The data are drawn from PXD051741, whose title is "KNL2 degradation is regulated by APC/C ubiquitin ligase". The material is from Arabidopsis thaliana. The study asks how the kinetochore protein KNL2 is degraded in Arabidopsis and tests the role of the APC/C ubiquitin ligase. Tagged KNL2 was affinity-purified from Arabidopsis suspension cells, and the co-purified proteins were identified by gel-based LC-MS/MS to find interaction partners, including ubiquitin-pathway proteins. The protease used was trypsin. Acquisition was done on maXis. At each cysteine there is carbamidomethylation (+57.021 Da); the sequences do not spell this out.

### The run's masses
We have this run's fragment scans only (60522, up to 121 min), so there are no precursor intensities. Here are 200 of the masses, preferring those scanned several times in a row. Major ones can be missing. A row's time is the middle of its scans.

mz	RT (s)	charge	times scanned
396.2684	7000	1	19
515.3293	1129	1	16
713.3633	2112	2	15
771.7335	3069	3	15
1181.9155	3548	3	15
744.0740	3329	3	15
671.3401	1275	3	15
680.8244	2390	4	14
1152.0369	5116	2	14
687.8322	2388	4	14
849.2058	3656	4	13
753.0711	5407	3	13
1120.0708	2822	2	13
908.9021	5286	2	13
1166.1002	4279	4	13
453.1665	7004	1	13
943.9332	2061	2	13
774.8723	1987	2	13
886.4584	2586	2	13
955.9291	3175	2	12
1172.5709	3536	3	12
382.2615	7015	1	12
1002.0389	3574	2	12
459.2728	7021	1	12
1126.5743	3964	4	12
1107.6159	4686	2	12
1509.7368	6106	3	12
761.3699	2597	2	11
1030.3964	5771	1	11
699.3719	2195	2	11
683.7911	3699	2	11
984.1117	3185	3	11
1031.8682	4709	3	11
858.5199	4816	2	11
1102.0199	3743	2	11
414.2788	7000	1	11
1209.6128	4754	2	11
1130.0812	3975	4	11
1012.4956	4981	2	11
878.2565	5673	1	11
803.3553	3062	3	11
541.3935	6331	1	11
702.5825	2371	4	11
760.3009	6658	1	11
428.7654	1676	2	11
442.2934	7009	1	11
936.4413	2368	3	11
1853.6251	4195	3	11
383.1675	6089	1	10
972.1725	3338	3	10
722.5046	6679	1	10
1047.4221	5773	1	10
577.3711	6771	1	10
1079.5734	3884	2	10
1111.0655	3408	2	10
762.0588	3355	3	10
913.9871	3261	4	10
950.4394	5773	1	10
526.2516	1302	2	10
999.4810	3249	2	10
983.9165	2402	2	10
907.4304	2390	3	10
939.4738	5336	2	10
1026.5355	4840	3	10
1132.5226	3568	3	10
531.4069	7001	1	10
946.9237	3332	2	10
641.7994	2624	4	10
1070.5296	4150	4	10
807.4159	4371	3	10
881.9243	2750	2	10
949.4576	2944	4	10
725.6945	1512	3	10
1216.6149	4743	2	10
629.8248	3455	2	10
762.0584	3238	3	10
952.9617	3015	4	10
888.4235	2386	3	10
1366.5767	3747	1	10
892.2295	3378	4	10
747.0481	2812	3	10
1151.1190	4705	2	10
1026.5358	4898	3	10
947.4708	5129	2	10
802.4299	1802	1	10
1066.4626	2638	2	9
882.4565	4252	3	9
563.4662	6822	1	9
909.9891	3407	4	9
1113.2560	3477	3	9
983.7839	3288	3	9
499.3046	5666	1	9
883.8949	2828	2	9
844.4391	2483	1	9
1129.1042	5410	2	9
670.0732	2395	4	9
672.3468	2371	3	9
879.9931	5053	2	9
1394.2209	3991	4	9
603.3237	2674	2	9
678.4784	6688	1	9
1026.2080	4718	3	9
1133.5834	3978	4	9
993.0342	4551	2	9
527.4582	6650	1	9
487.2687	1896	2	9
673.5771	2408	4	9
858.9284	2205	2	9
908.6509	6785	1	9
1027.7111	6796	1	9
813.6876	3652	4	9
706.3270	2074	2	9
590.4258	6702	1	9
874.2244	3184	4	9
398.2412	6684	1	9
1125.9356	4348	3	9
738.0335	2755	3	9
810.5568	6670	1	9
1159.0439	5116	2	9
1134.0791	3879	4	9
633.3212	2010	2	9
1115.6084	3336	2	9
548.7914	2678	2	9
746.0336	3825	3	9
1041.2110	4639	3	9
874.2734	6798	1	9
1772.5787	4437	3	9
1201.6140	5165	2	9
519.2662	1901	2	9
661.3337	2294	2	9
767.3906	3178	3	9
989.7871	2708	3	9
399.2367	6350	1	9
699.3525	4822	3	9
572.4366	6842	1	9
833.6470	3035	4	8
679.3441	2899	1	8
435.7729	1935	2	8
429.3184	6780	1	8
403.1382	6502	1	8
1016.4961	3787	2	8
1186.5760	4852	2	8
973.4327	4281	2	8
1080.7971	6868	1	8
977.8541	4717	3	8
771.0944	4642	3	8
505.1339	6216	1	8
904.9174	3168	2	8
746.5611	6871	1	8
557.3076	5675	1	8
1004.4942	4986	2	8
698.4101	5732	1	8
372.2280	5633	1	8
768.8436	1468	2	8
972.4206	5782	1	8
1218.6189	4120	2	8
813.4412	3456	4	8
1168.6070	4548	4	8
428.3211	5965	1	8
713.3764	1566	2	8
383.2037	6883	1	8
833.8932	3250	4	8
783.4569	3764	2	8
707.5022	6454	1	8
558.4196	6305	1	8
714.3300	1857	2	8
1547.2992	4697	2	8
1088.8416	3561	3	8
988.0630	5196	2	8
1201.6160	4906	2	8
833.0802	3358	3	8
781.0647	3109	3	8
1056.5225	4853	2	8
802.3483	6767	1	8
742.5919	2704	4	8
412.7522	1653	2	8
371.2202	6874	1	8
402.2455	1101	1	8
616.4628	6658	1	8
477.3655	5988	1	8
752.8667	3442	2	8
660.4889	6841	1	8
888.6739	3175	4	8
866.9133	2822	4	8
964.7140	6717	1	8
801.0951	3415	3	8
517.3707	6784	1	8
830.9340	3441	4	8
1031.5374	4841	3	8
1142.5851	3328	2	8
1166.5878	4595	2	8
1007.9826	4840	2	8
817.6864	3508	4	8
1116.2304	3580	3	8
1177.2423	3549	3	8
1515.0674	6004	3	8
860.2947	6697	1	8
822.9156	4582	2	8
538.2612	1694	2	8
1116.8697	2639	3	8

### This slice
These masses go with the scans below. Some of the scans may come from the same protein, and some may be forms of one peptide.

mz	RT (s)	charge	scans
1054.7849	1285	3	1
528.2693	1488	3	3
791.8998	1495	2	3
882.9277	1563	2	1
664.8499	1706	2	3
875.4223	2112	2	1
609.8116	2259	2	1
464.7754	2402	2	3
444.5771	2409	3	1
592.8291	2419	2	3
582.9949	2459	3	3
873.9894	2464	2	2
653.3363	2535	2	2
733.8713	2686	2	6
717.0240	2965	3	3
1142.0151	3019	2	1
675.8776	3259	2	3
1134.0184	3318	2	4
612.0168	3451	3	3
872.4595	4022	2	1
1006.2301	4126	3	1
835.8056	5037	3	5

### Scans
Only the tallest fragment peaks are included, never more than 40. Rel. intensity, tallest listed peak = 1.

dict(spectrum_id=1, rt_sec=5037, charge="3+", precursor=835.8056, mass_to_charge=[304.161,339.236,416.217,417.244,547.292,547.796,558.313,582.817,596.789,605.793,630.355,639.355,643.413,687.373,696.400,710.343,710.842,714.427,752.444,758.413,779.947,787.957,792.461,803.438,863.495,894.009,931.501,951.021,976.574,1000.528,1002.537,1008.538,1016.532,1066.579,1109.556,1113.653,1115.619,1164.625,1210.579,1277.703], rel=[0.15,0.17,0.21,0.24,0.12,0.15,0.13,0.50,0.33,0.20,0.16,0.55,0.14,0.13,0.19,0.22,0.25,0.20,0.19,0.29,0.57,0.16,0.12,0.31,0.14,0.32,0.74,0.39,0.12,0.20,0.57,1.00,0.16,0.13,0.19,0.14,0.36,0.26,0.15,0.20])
Best hit: DSVPLKPVEQALILAQCLLIER
ID confidence: 90%
Source protein: Uncharacterized protein (AXX17_At5g16920, A0A178UJH9)
Ions assigned:
304.161 y2
339.236 int PLK
417.244 y3
547.292 b10(2+)
547.796 b10(2+)+i
558.313 y9(2+)
582.817 b11(2+)
630.355 b12-H2O(2+)
639.355 b12(2+)
643.413 y5
752.444 b14(2+)
787.957 b15(2+)
803.438 y6
931.501 y7
1002.537 y8
1115.619 y9
1164.625 b11
1277.703 b12

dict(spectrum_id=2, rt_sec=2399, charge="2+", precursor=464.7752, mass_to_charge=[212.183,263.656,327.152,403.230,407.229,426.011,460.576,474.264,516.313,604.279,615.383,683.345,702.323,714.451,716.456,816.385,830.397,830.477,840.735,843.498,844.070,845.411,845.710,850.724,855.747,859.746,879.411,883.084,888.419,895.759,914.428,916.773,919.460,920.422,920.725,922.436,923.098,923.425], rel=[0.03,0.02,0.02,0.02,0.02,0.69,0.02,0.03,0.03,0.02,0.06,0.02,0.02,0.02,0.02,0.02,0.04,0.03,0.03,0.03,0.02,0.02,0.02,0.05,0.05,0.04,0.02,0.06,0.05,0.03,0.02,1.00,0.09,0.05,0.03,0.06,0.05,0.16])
Best hit: VDVVLLDR
ID confidence: 90%
Source protein: Uncharacterized protein (AXX17_At5g16920, A0A178UJH9)
Ions assigned:
403.230 y3
516.313 y4
615.383 y5
714.451 y6

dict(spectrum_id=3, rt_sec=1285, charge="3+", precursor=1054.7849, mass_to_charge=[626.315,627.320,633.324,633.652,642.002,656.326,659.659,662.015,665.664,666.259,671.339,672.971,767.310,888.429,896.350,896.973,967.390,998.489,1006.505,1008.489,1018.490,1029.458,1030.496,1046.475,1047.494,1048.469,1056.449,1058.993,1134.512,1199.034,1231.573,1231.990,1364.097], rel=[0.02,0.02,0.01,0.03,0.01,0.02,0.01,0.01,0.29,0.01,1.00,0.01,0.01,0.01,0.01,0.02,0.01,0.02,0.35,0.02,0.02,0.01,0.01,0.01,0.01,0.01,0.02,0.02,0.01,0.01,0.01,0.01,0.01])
Best hit: SSSSSTETEASSDESTETKPCTATPAETQR
ID confidence: 60%
Source protein: Uncharacterized protein (AXX17_At5g16920, A0A178UJH9), if the peptide is right
Ions assigned:
666.259 b7
671.339 y12-H2O(2+)
767.310 b8
896.350 b9
967.390 b10
1046.475 y19-NH3(2+)
1134.512 y10
1231.573 y11
1364.097 y25(2+)

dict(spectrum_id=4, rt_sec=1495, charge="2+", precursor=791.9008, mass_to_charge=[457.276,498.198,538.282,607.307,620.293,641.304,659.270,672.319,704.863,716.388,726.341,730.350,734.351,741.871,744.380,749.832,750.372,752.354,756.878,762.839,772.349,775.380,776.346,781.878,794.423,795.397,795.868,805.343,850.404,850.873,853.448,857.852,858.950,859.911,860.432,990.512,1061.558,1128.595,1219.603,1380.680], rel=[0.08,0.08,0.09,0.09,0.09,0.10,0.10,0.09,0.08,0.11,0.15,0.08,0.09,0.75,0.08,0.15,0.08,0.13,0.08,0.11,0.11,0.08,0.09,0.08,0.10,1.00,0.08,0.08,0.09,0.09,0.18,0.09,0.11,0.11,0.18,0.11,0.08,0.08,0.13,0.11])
Best hit: SYLSAAHHAELVER
ID confidence: 90%
Source protein: MA3 DOMAIN-CONTAINING TRANSLATION REGULATORY FACTOR 3 (MRF3, Q8W4Q4)
Ions assigned:
716.388 y6
730.350 b7
853.448 y7
990.512 y8
1061.558 y9
1219.603 y11

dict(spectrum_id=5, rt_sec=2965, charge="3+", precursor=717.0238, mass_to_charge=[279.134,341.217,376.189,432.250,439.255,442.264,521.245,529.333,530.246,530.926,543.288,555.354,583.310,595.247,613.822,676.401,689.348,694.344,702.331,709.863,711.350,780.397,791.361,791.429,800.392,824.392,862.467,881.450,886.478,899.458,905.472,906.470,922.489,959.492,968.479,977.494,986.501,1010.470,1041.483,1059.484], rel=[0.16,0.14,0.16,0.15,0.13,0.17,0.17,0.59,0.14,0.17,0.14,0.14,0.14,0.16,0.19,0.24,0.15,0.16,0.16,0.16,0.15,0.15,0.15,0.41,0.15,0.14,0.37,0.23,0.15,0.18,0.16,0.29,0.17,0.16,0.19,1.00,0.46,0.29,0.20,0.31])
Best hit: LYHISPSTCIDADFPATLK
ID confidence: 90%
Source protein: Beta-adaptin-like protein A (BETAA-AD, Q9LDK9)
Ions assigned:
521.245 b9-H2O(2+)
529.333 y5
530.246 b9(2+)
676.401 y6
711.350 precursor-NH3(3+)
780.397 b7-H2O
791.429 y7
862.467 y8
881.450 b8-H2O
899.458 b8
959.492 y9-H2O
977.494 y9
1041.483 b9-H2O
1059.484 b9

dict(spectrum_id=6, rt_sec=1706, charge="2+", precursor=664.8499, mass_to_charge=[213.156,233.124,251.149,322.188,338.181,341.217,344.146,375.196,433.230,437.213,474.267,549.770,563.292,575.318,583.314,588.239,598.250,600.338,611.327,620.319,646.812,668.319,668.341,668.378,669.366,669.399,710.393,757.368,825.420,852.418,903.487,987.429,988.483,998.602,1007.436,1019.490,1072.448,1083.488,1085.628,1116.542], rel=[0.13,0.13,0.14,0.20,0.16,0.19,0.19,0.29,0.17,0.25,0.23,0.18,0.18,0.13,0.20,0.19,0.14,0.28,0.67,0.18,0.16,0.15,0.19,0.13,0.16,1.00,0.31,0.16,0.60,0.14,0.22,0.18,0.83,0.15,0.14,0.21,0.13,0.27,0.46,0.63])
Best hit: VLQYDVHVAER
ID confidence: 99%
Source protein: Beta-adaptin-like protein A (BETAA-AD, Q9LDK9)
Ions assigned:
341.217 b3
375.196 y3
437.213 int HVAE
474.267 y4
549.770 y9-H2O(2+)
611.327 y5
710.393 y6
825.420 y7
988.483 y8
1116.542 y9

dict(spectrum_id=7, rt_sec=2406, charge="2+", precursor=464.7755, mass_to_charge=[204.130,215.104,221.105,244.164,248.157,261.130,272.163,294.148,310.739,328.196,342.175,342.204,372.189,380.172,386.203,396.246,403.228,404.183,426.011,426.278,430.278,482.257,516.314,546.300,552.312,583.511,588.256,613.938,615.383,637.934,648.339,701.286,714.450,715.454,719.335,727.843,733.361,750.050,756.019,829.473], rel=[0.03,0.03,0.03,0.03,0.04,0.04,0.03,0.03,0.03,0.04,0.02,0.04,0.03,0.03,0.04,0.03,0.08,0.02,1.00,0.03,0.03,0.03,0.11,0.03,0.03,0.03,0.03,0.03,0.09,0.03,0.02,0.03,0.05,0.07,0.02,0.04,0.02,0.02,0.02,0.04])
The same precursor as scan 2 and at about the same time. Recurring here: scan 2's y3, y4, y5 and y6.
Best hit: VDVVLLDR
ID confidence: 99%
Source protein: Uncharacterized protein (AXX17_At5g16920, A0A178UJH9)
Ions assigned:
215.104 b2
386.203 y3-NH3
403.228 y3
516.314 y4
615.383 y5
714.450 y6
829.473 y7

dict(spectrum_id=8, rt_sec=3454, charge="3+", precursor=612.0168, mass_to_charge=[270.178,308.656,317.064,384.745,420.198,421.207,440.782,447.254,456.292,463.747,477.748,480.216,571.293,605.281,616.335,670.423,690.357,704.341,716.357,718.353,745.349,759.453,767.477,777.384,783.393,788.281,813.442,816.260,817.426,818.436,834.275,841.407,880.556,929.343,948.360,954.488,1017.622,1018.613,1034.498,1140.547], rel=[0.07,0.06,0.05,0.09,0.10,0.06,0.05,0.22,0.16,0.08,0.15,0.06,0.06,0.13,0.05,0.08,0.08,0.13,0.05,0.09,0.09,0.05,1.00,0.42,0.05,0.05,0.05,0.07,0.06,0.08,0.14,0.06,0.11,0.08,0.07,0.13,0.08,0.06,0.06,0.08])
Best hit: IPLCYAVHLPTIPALR
ID confidence: 90%
Source protein: Uncharacterized protein (AXX17_At5g16920, A0A178UJH9)
Ions assigned:
440.782 y8(2+)
456.292 y4
477.748 b8(2+)
670.423 y6
704.341 int PLCYAV
718.353 b6
767.477 y7
817.426 b7
880.556 y8
954.488 b8
1017.622 y9

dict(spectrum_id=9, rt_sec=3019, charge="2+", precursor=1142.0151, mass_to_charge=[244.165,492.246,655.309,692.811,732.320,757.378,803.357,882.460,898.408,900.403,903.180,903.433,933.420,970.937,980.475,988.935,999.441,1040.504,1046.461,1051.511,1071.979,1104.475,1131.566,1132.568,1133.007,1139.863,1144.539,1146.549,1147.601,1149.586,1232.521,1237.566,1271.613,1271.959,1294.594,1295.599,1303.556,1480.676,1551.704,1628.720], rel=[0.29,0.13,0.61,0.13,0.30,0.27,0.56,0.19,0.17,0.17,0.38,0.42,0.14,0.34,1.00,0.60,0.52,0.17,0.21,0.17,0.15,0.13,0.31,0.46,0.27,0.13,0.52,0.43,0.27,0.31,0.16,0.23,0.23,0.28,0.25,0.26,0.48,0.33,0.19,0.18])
Best hit: ADVGPYEAWGGEAPEVYM[+15.9949]TPK
ID confidence: 99%
Source protein: Uncharacterized protein (AXX17_At5g16920, A0A178UJH9)
Ions assigned:
244.165 y2
492.246 y4
655.309 y5
732.320 b7
803.357 b8
970.937 y17(2+)
980.475 y8
999.441 y18(2+)
1046.461 b10
1051.511 y9
1133.007 precursor-H2O(2+)
1232.521 b12
1237.566 y11
1294.594 y12
1295.599 y12+i
1303.556 b13
1480.676 y13
1551.704 y14
1628.720 b16

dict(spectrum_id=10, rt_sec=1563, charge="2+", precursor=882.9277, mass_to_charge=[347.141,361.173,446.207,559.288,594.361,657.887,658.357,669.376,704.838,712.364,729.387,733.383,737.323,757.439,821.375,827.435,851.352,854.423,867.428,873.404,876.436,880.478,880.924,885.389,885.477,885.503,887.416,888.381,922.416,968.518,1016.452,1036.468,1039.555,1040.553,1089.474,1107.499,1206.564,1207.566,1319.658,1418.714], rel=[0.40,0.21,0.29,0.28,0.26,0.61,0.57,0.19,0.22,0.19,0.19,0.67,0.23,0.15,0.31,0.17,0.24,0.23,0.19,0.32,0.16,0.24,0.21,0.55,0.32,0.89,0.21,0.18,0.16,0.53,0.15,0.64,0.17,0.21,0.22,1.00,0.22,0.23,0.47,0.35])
Best hit: AQM[+15.9949]VLVANTSSSNGDVR
ID confidence: 90%
Source protein: Uncharacterized protein (AXX17_At5g16920, A0A178UJH9)
Ions assigned:
347.141 b3
446.207 b4
559.288 b5
594.361 b6-CH4SO
658.357 b6
712.364 b7-NH3
729.387 b7
821.375 y8
922.416 y9
1036.468 y10
1089.474 y11-H2O
1107.499 y11
1206.564 y12
1207.566 y12+i
1319.658 y13
1418.714 y14

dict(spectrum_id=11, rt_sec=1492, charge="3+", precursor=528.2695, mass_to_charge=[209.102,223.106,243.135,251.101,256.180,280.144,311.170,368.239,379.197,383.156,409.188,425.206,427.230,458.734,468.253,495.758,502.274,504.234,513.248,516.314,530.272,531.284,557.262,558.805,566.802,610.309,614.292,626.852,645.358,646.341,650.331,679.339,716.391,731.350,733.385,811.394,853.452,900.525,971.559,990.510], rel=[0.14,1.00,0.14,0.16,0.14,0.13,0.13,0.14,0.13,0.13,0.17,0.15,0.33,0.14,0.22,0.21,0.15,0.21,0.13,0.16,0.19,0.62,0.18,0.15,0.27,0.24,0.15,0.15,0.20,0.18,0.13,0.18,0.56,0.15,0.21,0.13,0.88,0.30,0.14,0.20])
Same neutral mass as scan 4, at another charge and at about the same time. Shared peaks include scan 4's y6, y7 and y8.
Best hit: SYLSAAHHAELVER
ID confidence: 99%
Source protein: MA3 DOMAIN-CONTAINING TRANSLATION REGULATORY FACTOR 3 (MRF3, Q8W4Q4)
Ions assigned:
209.102 int AH
223.106 a2
243.135 int EL
251.101 b2
425.206 b8-H2O(2+)
427.230 y7(2+)
495.758 y8(2+)
516.314 y4
531.284 y9(2+)
566.802 y10(2+)
610.309 y11(2+)
645.358 y5
716.391 y6
853.452 y7
990.510 y8

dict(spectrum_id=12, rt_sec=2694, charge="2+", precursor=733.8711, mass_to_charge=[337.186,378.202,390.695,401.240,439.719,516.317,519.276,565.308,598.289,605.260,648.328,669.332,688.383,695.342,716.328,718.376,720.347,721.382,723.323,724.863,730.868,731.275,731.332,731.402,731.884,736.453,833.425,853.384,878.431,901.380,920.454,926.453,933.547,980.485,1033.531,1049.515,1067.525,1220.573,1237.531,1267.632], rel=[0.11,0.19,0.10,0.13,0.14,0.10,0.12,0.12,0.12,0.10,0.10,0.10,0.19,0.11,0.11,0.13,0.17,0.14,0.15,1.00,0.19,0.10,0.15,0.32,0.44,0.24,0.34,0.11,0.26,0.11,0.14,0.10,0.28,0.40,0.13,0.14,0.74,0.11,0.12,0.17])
Best hit: QATVSFLDSEELK
ID confidence: 90%
Source protein: Uncharacterized protein (AXX17_At5g16920, A0A178UJH9)
Ions assigned:
720.347 y6
724.863 precursor-H2O(2+)
833.425 y7
980.485 y8
1049.515 y9-H2O
1067.525 y9
1267.632 y11

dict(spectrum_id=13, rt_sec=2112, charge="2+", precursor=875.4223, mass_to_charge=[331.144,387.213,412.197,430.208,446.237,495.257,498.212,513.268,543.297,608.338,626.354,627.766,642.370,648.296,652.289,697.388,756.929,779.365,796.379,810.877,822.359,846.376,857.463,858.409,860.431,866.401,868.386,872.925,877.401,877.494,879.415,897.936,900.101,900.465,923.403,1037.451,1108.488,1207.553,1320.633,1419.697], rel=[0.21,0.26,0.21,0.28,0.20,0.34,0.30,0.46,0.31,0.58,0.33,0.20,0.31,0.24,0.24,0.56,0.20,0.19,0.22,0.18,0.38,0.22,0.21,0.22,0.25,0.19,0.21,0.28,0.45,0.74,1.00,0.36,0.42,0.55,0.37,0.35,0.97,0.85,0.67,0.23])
Best hit: AQMVLVANTSSSN[+0.9840]GDVR
ID confidence: 95%
Source protein: Uncharacterized protein (AXX17_At5g16920, A0A178UJH9)
Ions assigned:
331.144 b3
412.197 b4-H2O
430.208 b4
446.237 y4
543.297 b5
642.370 b6
648.296 y6
822.359 y8
923.403 y9
1037.451 y10
1108.488 y11
1207.553 y12
1320.633 y13
1419.697 y14

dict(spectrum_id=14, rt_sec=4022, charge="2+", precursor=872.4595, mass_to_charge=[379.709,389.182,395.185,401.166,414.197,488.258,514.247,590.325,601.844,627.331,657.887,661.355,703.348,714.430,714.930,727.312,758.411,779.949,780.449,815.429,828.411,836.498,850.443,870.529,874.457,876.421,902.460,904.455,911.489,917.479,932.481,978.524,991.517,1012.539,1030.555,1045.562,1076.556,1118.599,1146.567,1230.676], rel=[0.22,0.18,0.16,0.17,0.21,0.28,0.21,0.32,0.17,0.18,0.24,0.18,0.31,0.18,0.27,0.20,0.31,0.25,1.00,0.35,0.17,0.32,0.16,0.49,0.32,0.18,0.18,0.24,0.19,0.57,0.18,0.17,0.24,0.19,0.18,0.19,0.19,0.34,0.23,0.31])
Best hit: DVGELLSLTLSQAQNR
ID confidence: 90%
Source protein: Protein EXECUTER 1, chloroplastic (EX1, Q93YW0)
Ions assigned:
401.166 b4
488.258 y4
514.247 b5
627.331 b6
703.348 y6
917.479 y8
1012.539 y9-H2O
1030.555 y9
1230.676 y11

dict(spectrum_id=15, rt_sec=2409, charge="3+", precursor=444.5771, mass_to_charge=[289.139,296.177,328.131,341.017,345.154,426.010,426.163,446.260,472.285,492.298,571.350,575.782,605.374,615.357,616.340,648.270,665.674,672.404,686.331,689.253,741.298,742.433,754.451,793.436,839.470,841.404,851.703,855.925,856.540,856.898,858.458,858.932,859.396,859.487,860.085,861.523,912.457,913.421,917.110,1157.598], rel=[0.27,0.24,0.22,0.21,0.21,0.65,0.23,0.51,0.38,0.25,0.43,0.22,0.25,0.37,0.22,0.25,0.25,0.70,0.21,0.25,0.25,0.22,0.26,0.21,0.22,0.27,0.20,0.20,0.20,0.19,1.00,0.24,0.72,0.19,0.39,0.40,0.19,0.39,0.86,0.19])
Best hit: FSNLQHLVFAR
ID confidence: 90%
Source protein: Uncharacterized protein (AXX17_At5g16920, A0A178UJH9)
Ions assigned:
492.298 y4
605.374 y5
742.433 y6
1157.598 b10

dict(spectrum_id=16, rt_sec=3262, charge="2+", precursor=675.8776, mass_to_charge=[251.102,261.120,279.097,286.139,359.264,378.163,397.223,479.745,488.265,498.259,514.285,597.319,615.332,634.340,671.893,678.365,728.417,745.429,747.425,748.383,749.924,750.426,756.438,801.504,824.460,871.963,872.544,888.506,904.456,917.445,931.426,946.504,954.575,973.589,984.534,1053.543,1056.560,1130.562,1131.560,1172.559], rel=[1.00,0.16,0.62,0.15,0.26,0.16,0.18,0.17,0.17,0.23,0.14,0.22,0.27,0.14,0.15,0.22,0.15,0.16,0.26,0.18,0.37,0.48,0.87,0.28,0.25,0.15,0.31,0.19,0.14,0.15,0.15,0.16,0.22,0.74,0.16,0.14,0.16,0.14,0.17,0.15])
Best hit: DYVTAETLVLVK
ID confidence: 90%
Source protein: Beta-adaptin-like protein A (BETAA-AD, Q9LDK9)
Ions assigned:
251.102 a2
279.097 b2
359.264 y3
378.163 b3
801.504 y7
872.544 y8
973.589 y9

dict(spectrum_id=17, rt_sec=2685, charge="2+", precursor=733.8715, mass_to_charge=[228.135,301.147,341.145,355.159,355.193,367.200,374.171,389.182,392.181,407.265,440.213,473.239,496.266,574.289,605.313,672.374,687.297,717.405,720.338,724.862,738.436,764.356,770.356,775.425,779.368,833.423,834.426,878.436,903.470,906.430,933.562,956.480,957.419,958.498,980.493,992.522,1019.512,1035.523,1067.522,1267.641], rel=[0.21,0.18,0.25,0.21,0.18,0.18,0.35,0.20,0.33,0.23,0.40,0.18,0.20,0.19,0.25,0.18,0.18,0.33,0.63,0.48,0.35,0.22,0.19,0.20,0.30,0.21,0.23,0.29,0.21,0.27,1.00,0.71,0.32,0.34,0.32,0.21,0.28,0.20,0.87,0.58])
The same precursor as scan 12 and at about the same time. Shared peaks include scan 12's y6, y7, y8, y9 and y11.
Best hit: QATVSFLDSEELK
ID confidence: 99%
Source protein: Uncharacterized protein (AXX17_At5g16920, A0A178UJH9)
Ions assigned:
301.147 b3
605.313 y5
720.338 y6
724.862 precursor-H2O(2+)
833.423 y7
980.493 y8
1067.522 y9
1267.641 y11

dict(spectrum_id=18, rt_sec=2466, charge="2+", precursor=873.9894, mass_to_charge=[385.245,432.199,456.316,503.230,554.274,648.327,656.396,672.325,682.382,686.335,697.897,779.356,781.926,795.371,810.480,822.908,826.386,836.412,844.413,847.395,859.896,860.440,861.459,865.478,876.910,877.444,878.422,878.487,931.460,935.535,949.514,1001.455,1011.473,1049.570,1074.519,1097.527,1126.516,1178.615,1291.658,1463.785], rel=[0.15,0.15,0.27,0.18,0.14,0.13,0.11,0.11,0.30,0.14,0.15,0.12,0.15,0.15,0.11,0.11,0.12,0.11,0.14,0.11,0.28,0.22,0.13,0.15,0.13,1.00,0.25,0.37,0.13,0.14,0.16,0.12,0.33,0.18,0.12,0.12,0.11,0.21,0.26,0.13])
Best hit: ALVTALENHAAEAPVLK
ID confidence: 99%
Source protein: MA3 DOMAIN-CONTAINING TRANSLATION REGULATORY FACTOR 3 (MRF3, Q8W4Q4)
Ions assigned:
385.245 b4
456.316 y4
656.396 y6
781.926 y15(2+)
865.478 precursor-NH3(2+)
935.535 y9
949.514 b9
1049.570 y10
1178.615 y11
1291.658 b13
1463.785 y14

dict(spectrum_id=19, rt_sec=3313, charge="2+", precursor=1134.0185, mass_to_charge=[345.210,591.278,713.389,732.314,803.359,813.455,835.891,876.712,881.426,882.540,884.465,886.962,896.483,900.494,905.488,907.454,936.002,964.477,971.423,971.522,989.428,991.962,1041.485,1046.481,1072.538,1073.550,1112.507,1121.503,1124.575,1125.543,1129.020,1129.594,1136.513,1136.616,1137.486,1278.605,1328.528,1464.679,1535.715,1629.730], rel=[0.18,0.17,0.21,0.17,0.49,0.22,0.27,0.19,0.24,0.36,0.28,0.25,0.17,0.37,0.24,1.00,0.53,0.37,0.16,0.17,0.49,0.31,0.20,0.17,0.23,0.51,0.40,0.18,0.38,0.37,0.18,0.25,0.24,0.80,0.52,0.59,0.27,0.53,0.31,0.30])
Compared with scan 9, the neutral mass is about 15.99 Da lighter. Recurring here: scan 9's b7 and b8. Moved by the same mass: that scan's y8 to 964.477, y12 to 1278.605, y13 to 1464.679, y14 to 1535.715.
Best hit: ADVGPYEAWGGEAPEVYMTPK
ID confidence: 90%
Source protein: Uncharacterized protein (AXX17_At5g16920, A0A178UJH9)
Ions assigned:
345.210 y3
732.314 b7
803.359 b8
964.477 y8
971.423 b9-H2O
989.428 b9
1278.605 y12
1464.679 y13
1535.715 y14

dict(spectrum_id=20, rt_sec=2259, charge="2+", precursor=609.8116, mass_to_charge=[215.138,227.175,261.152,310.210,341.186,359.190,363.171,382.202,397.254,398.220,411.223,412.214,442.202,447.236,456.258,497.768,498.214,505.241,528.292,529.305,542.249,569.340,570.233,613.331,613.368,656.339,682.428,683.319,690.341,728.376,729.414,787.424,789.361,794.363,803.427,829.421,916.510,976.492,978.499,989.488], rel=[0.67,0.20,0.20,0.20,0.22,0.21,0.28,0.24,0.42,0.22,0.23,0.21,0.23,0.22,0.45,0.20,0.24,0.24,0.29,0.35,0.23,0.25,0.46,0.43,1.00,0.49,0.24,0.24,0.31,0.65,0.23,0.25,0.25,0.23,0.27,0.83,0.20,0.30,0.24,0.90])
Best hit: ELFTAEMHLK
ID confidence: 99%
Source protein: Uncharacterized protein (AXX17_At5g16920, A0A178UJH9)
Ions assigned:
215.138 a2
397.254 y3
528.292 y4
728.376 y6
829.421 y7
976.492 y8

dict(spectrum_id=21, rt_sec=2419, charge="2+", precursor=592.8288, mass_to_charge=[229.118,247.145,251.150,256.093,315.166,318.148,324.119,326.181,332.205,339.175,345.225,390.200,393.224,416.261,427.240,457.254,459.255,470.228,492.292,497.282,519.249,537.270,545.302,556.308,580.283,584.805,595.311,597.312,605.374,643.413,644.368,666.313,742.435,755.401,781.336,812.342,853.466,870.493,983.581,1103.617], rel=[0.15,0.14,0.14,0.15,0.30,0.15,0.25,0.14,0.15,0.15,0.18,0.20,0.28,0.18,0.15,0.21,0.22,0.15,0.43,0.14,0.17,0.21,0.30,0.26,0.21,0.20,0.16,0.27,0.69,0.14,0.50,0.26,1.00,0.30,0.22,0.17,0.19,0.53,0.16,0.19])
Relative to scan 15, the neutral mass is about 147.07 Da lighter. Recurring here: scan 15's y4, y5 and y6.
Best hit: SNLQHLVFAR
ID confidence: 99%
Source protein: Uncharacterized protein (AXX17_At5g16920, A0A178UJH9)
Ions assigned:
315.166 b3
393.224 y3
427.240 y7-NH3(2+)
492.292 y4
580.283 b5
605.374 y5
742.435 y6
853.466 y7-NH3
870.493 y7
983.581 y8

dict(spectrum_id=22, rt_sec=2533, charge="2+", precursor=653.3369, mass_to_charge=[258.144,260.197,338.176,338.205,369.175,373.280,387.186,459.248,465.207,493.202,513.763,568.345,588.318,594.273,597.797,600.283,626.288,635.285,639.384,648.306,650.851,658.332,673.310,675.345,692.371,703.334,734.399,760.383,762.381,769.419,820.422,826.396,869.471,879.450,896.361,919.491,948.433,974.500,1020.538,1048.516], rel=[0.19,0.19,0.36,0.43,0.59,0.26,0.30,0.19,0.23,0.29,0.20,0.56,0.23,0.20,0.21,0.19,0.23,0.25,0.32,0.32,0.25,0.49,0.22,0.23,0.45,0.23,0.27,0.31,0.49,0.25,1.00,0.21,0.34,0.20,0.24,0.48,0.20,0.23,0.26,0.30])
Best hit: GDLTVCSEALLK
ID confidence: 90%
Source protein: Uncharacterized protein (AXX17_At5g16920, A0A178UJH9)
Ions assigned:
258.144 a3
260.197 y2
369.175 b4-H2O
373.280 y3
387.186 b4
820.422 y7
919.491 y8
1020.538 y9

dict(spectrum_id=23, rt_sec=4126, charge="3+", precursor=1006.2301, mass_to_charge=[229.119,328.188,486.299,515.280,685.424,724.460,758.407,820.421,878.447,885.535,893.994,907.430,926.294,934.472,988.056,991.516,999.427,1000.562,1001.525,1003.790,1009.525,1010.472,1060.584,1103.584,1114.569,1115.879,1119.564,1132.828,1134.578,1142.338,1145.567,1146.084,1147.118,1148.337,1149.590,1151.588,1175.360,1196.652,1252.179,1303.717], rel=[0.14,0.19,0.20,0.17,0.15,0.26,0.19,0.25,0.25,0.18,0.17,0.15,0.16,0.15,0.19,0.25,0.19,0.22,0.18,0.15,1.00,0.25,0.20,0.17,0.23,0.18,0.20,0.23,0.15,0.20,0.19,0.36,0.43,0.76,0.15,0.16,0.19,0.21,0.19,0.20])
Best hit: SPLLTLVSSGSPEQSYAILSHLHLLVVR
ID confidence: 60%
Source protein: Beta-adaptin-like protein A (BETAA-AD, Q9LDK9), if the peptide is right
Ions assigned:
724.460 b7
988.056 y17(2+)
1000.562 precursor-NH3(3+)
1147.118 y21(2+)
1196.652 y22(2+)
1303.717 y24(2+)

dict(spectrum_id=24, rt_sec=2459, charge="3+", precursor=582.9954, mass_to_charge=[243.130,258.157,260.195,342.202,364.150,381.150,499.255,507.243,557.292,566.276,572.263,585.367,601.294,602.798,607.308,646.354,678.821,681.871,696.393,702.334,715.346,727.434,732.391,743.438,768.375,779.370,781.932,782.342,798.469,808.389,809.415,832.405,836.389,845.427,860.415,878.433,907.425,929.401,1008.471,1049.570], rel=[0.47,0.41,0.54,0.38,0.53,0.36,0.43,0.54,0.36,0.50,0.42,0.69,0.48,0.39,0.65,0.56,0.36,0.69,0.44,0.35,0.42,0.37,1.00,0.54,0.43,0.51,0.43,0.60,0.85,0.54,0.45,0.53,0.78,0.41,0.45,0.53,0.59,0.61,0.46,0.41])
Best hit: ALVTALENHAAEAPVLK
ID confidence: 99%
Source protein: MA3 DOMAIN-CONTAINING TRANSLATION REGULATORY FACTOR 3 (MRF3, Q8W4Q4)
Ions assigned:
260.195 y2
381.150 int ENH
646.354 y12(2+)
681.871 y13(2+)
727.434 y7
732.391 y14(2+)
781.932 y15(2+)
798.469 y8
1049.570 y10

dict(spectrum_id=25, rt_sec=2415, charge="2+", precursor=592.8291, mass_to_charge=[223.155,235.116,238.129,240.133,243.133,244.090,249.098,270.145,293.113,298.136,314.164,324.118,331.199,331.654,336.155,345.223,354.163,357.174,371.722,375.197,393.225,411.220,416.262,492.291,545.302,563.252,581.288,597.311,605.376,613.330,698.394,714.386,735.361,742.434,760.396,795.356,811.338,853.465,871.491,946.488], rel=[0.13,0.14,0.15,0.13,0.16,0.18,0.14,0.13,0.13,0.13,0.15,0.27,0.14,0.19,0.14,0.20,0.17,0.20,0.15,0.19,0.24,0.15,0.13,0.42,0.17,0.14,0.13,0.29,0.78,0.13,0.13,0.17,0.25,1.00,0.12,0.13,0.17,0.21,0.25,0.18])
Same precursor as scan 21 and at about the same time. Recurring here: that scan's y3, y4, y5 and y6.
Best hit: SNLQHLVFAR
ID confidence: 80%
Source protein: Uncharacterized protein (AXX17_At5g16920, A0A178UJH9), if the peptide is right
Ions assigned:
298.136 b3-NH3
371.722 y6(2+)
393.225 y3
492.291 y4
563.252 b5-NH3
605.376 y5
742.434 y6
853.465 y7-NH3

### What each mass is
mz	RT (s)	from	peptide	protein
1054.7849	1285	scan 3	SSSSSTETEASSDESTETKPCTATPAETQR (uncertain)	Uncharacterized protein (A0A178UJH9), if the peptide is right
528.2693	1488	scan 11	SYLSAAHHAELVER	MRF3
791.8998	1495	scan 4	SYLSAAHHAELVER	MRF3
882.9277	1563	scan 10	AQM[+15.9949]VLVANTSSSNGDVR	Uncharacterized protein (A0A178UJH9)
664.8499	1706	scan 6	VLQYDVHVAER	BETAA-AD
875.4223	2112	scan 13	AQMVLVANTSSSN[+0.9840]GDVR	Uncharacterized protein (A0A178UJH9)
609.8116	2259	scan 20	ELFTAEMHLK	Uncharacterized protein (A0A178UJH9)
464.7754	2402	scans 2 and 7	VDVVLLDR	Uncharacterized protein (A0A178UJH9)
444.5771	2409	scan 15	FSNLQHLVFAR	Uncharacterized protein (A0A178UJH9)
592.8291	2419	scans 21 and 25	SNLQHLVFAR	Uncharacterized protein (A0A178UJH9)
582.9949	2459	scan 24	ALVTALENHAAEAPVLK	MRF3
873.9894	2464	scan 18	ALVTALENHAAEAPVLK	MRF3
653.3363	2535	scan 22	GDLTVCSEALLK	Uncharacterized protein (A0A178UJH9)
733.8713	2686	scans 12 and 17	QATVSFLDSEELK	Uncharacterized protein (A0A178UJH9)
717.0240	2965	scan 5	LYHISPSTCIDADFPATLK	BETAA-AD
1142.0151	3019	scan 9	ADVGPYEAWGGEAPEVYM[+15.9949]TPK	Uncharacterized protein (A0A178UJH9)
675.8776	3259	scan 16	DYVTAETLVLVK	BETAA-AD
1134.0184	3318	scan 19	ADVGPYEAWGGEAPEVYMTPK	Uncharacterized protein (A0A178UJH9)
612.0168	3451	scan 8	IPLCYAVHLPTIPALR	Uncharacterized protein (A0A178UJH9)
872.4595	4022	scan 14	DVGELLSLTLSQAQNR	EX1
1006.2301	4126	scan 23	SPLLTLVSSGSPEQSYAILSHLHLLVVR (uncertain)	BETAA-AD, if the peptide is right
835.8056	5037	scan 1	DSVPLKPVEQALILAQCLLIER	Uncharacterized protein (A0A178UJH9)

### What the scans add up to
- Scans 1, 2, 7, 8, 9, 10, 12, 13, 15, 17, 19, 20, 21 and 22: 10 peptides of Uncharacterized protein (AXX17_At5g16920, A0A178UJH9). These scans cover residues 180-190, 327-343, 349-369, 380-401, 474-489, 711-718, 794-805, 848-857 and 862-874 of its 899 residues. Scans 3 and 25 may belong here too.
- Scans 4, 11, 18 and 24: 2 peptides of MA3 DOMAIN-CONTAINING TRANSLATION REGULATORY FACTOR 3 (MRF3, Q8W4Q4). These scans cover residues 255-268 and 321-337 of its 702 residues.
- Scans 5, 6 and 16: 3 peptides of Beta-adaptin-like protein A (BETAA-AD, Q9LDK9). These scans cover residues 162-180, 423-434 and 549-559 of its 841 residues. Scan 23 may belong here too.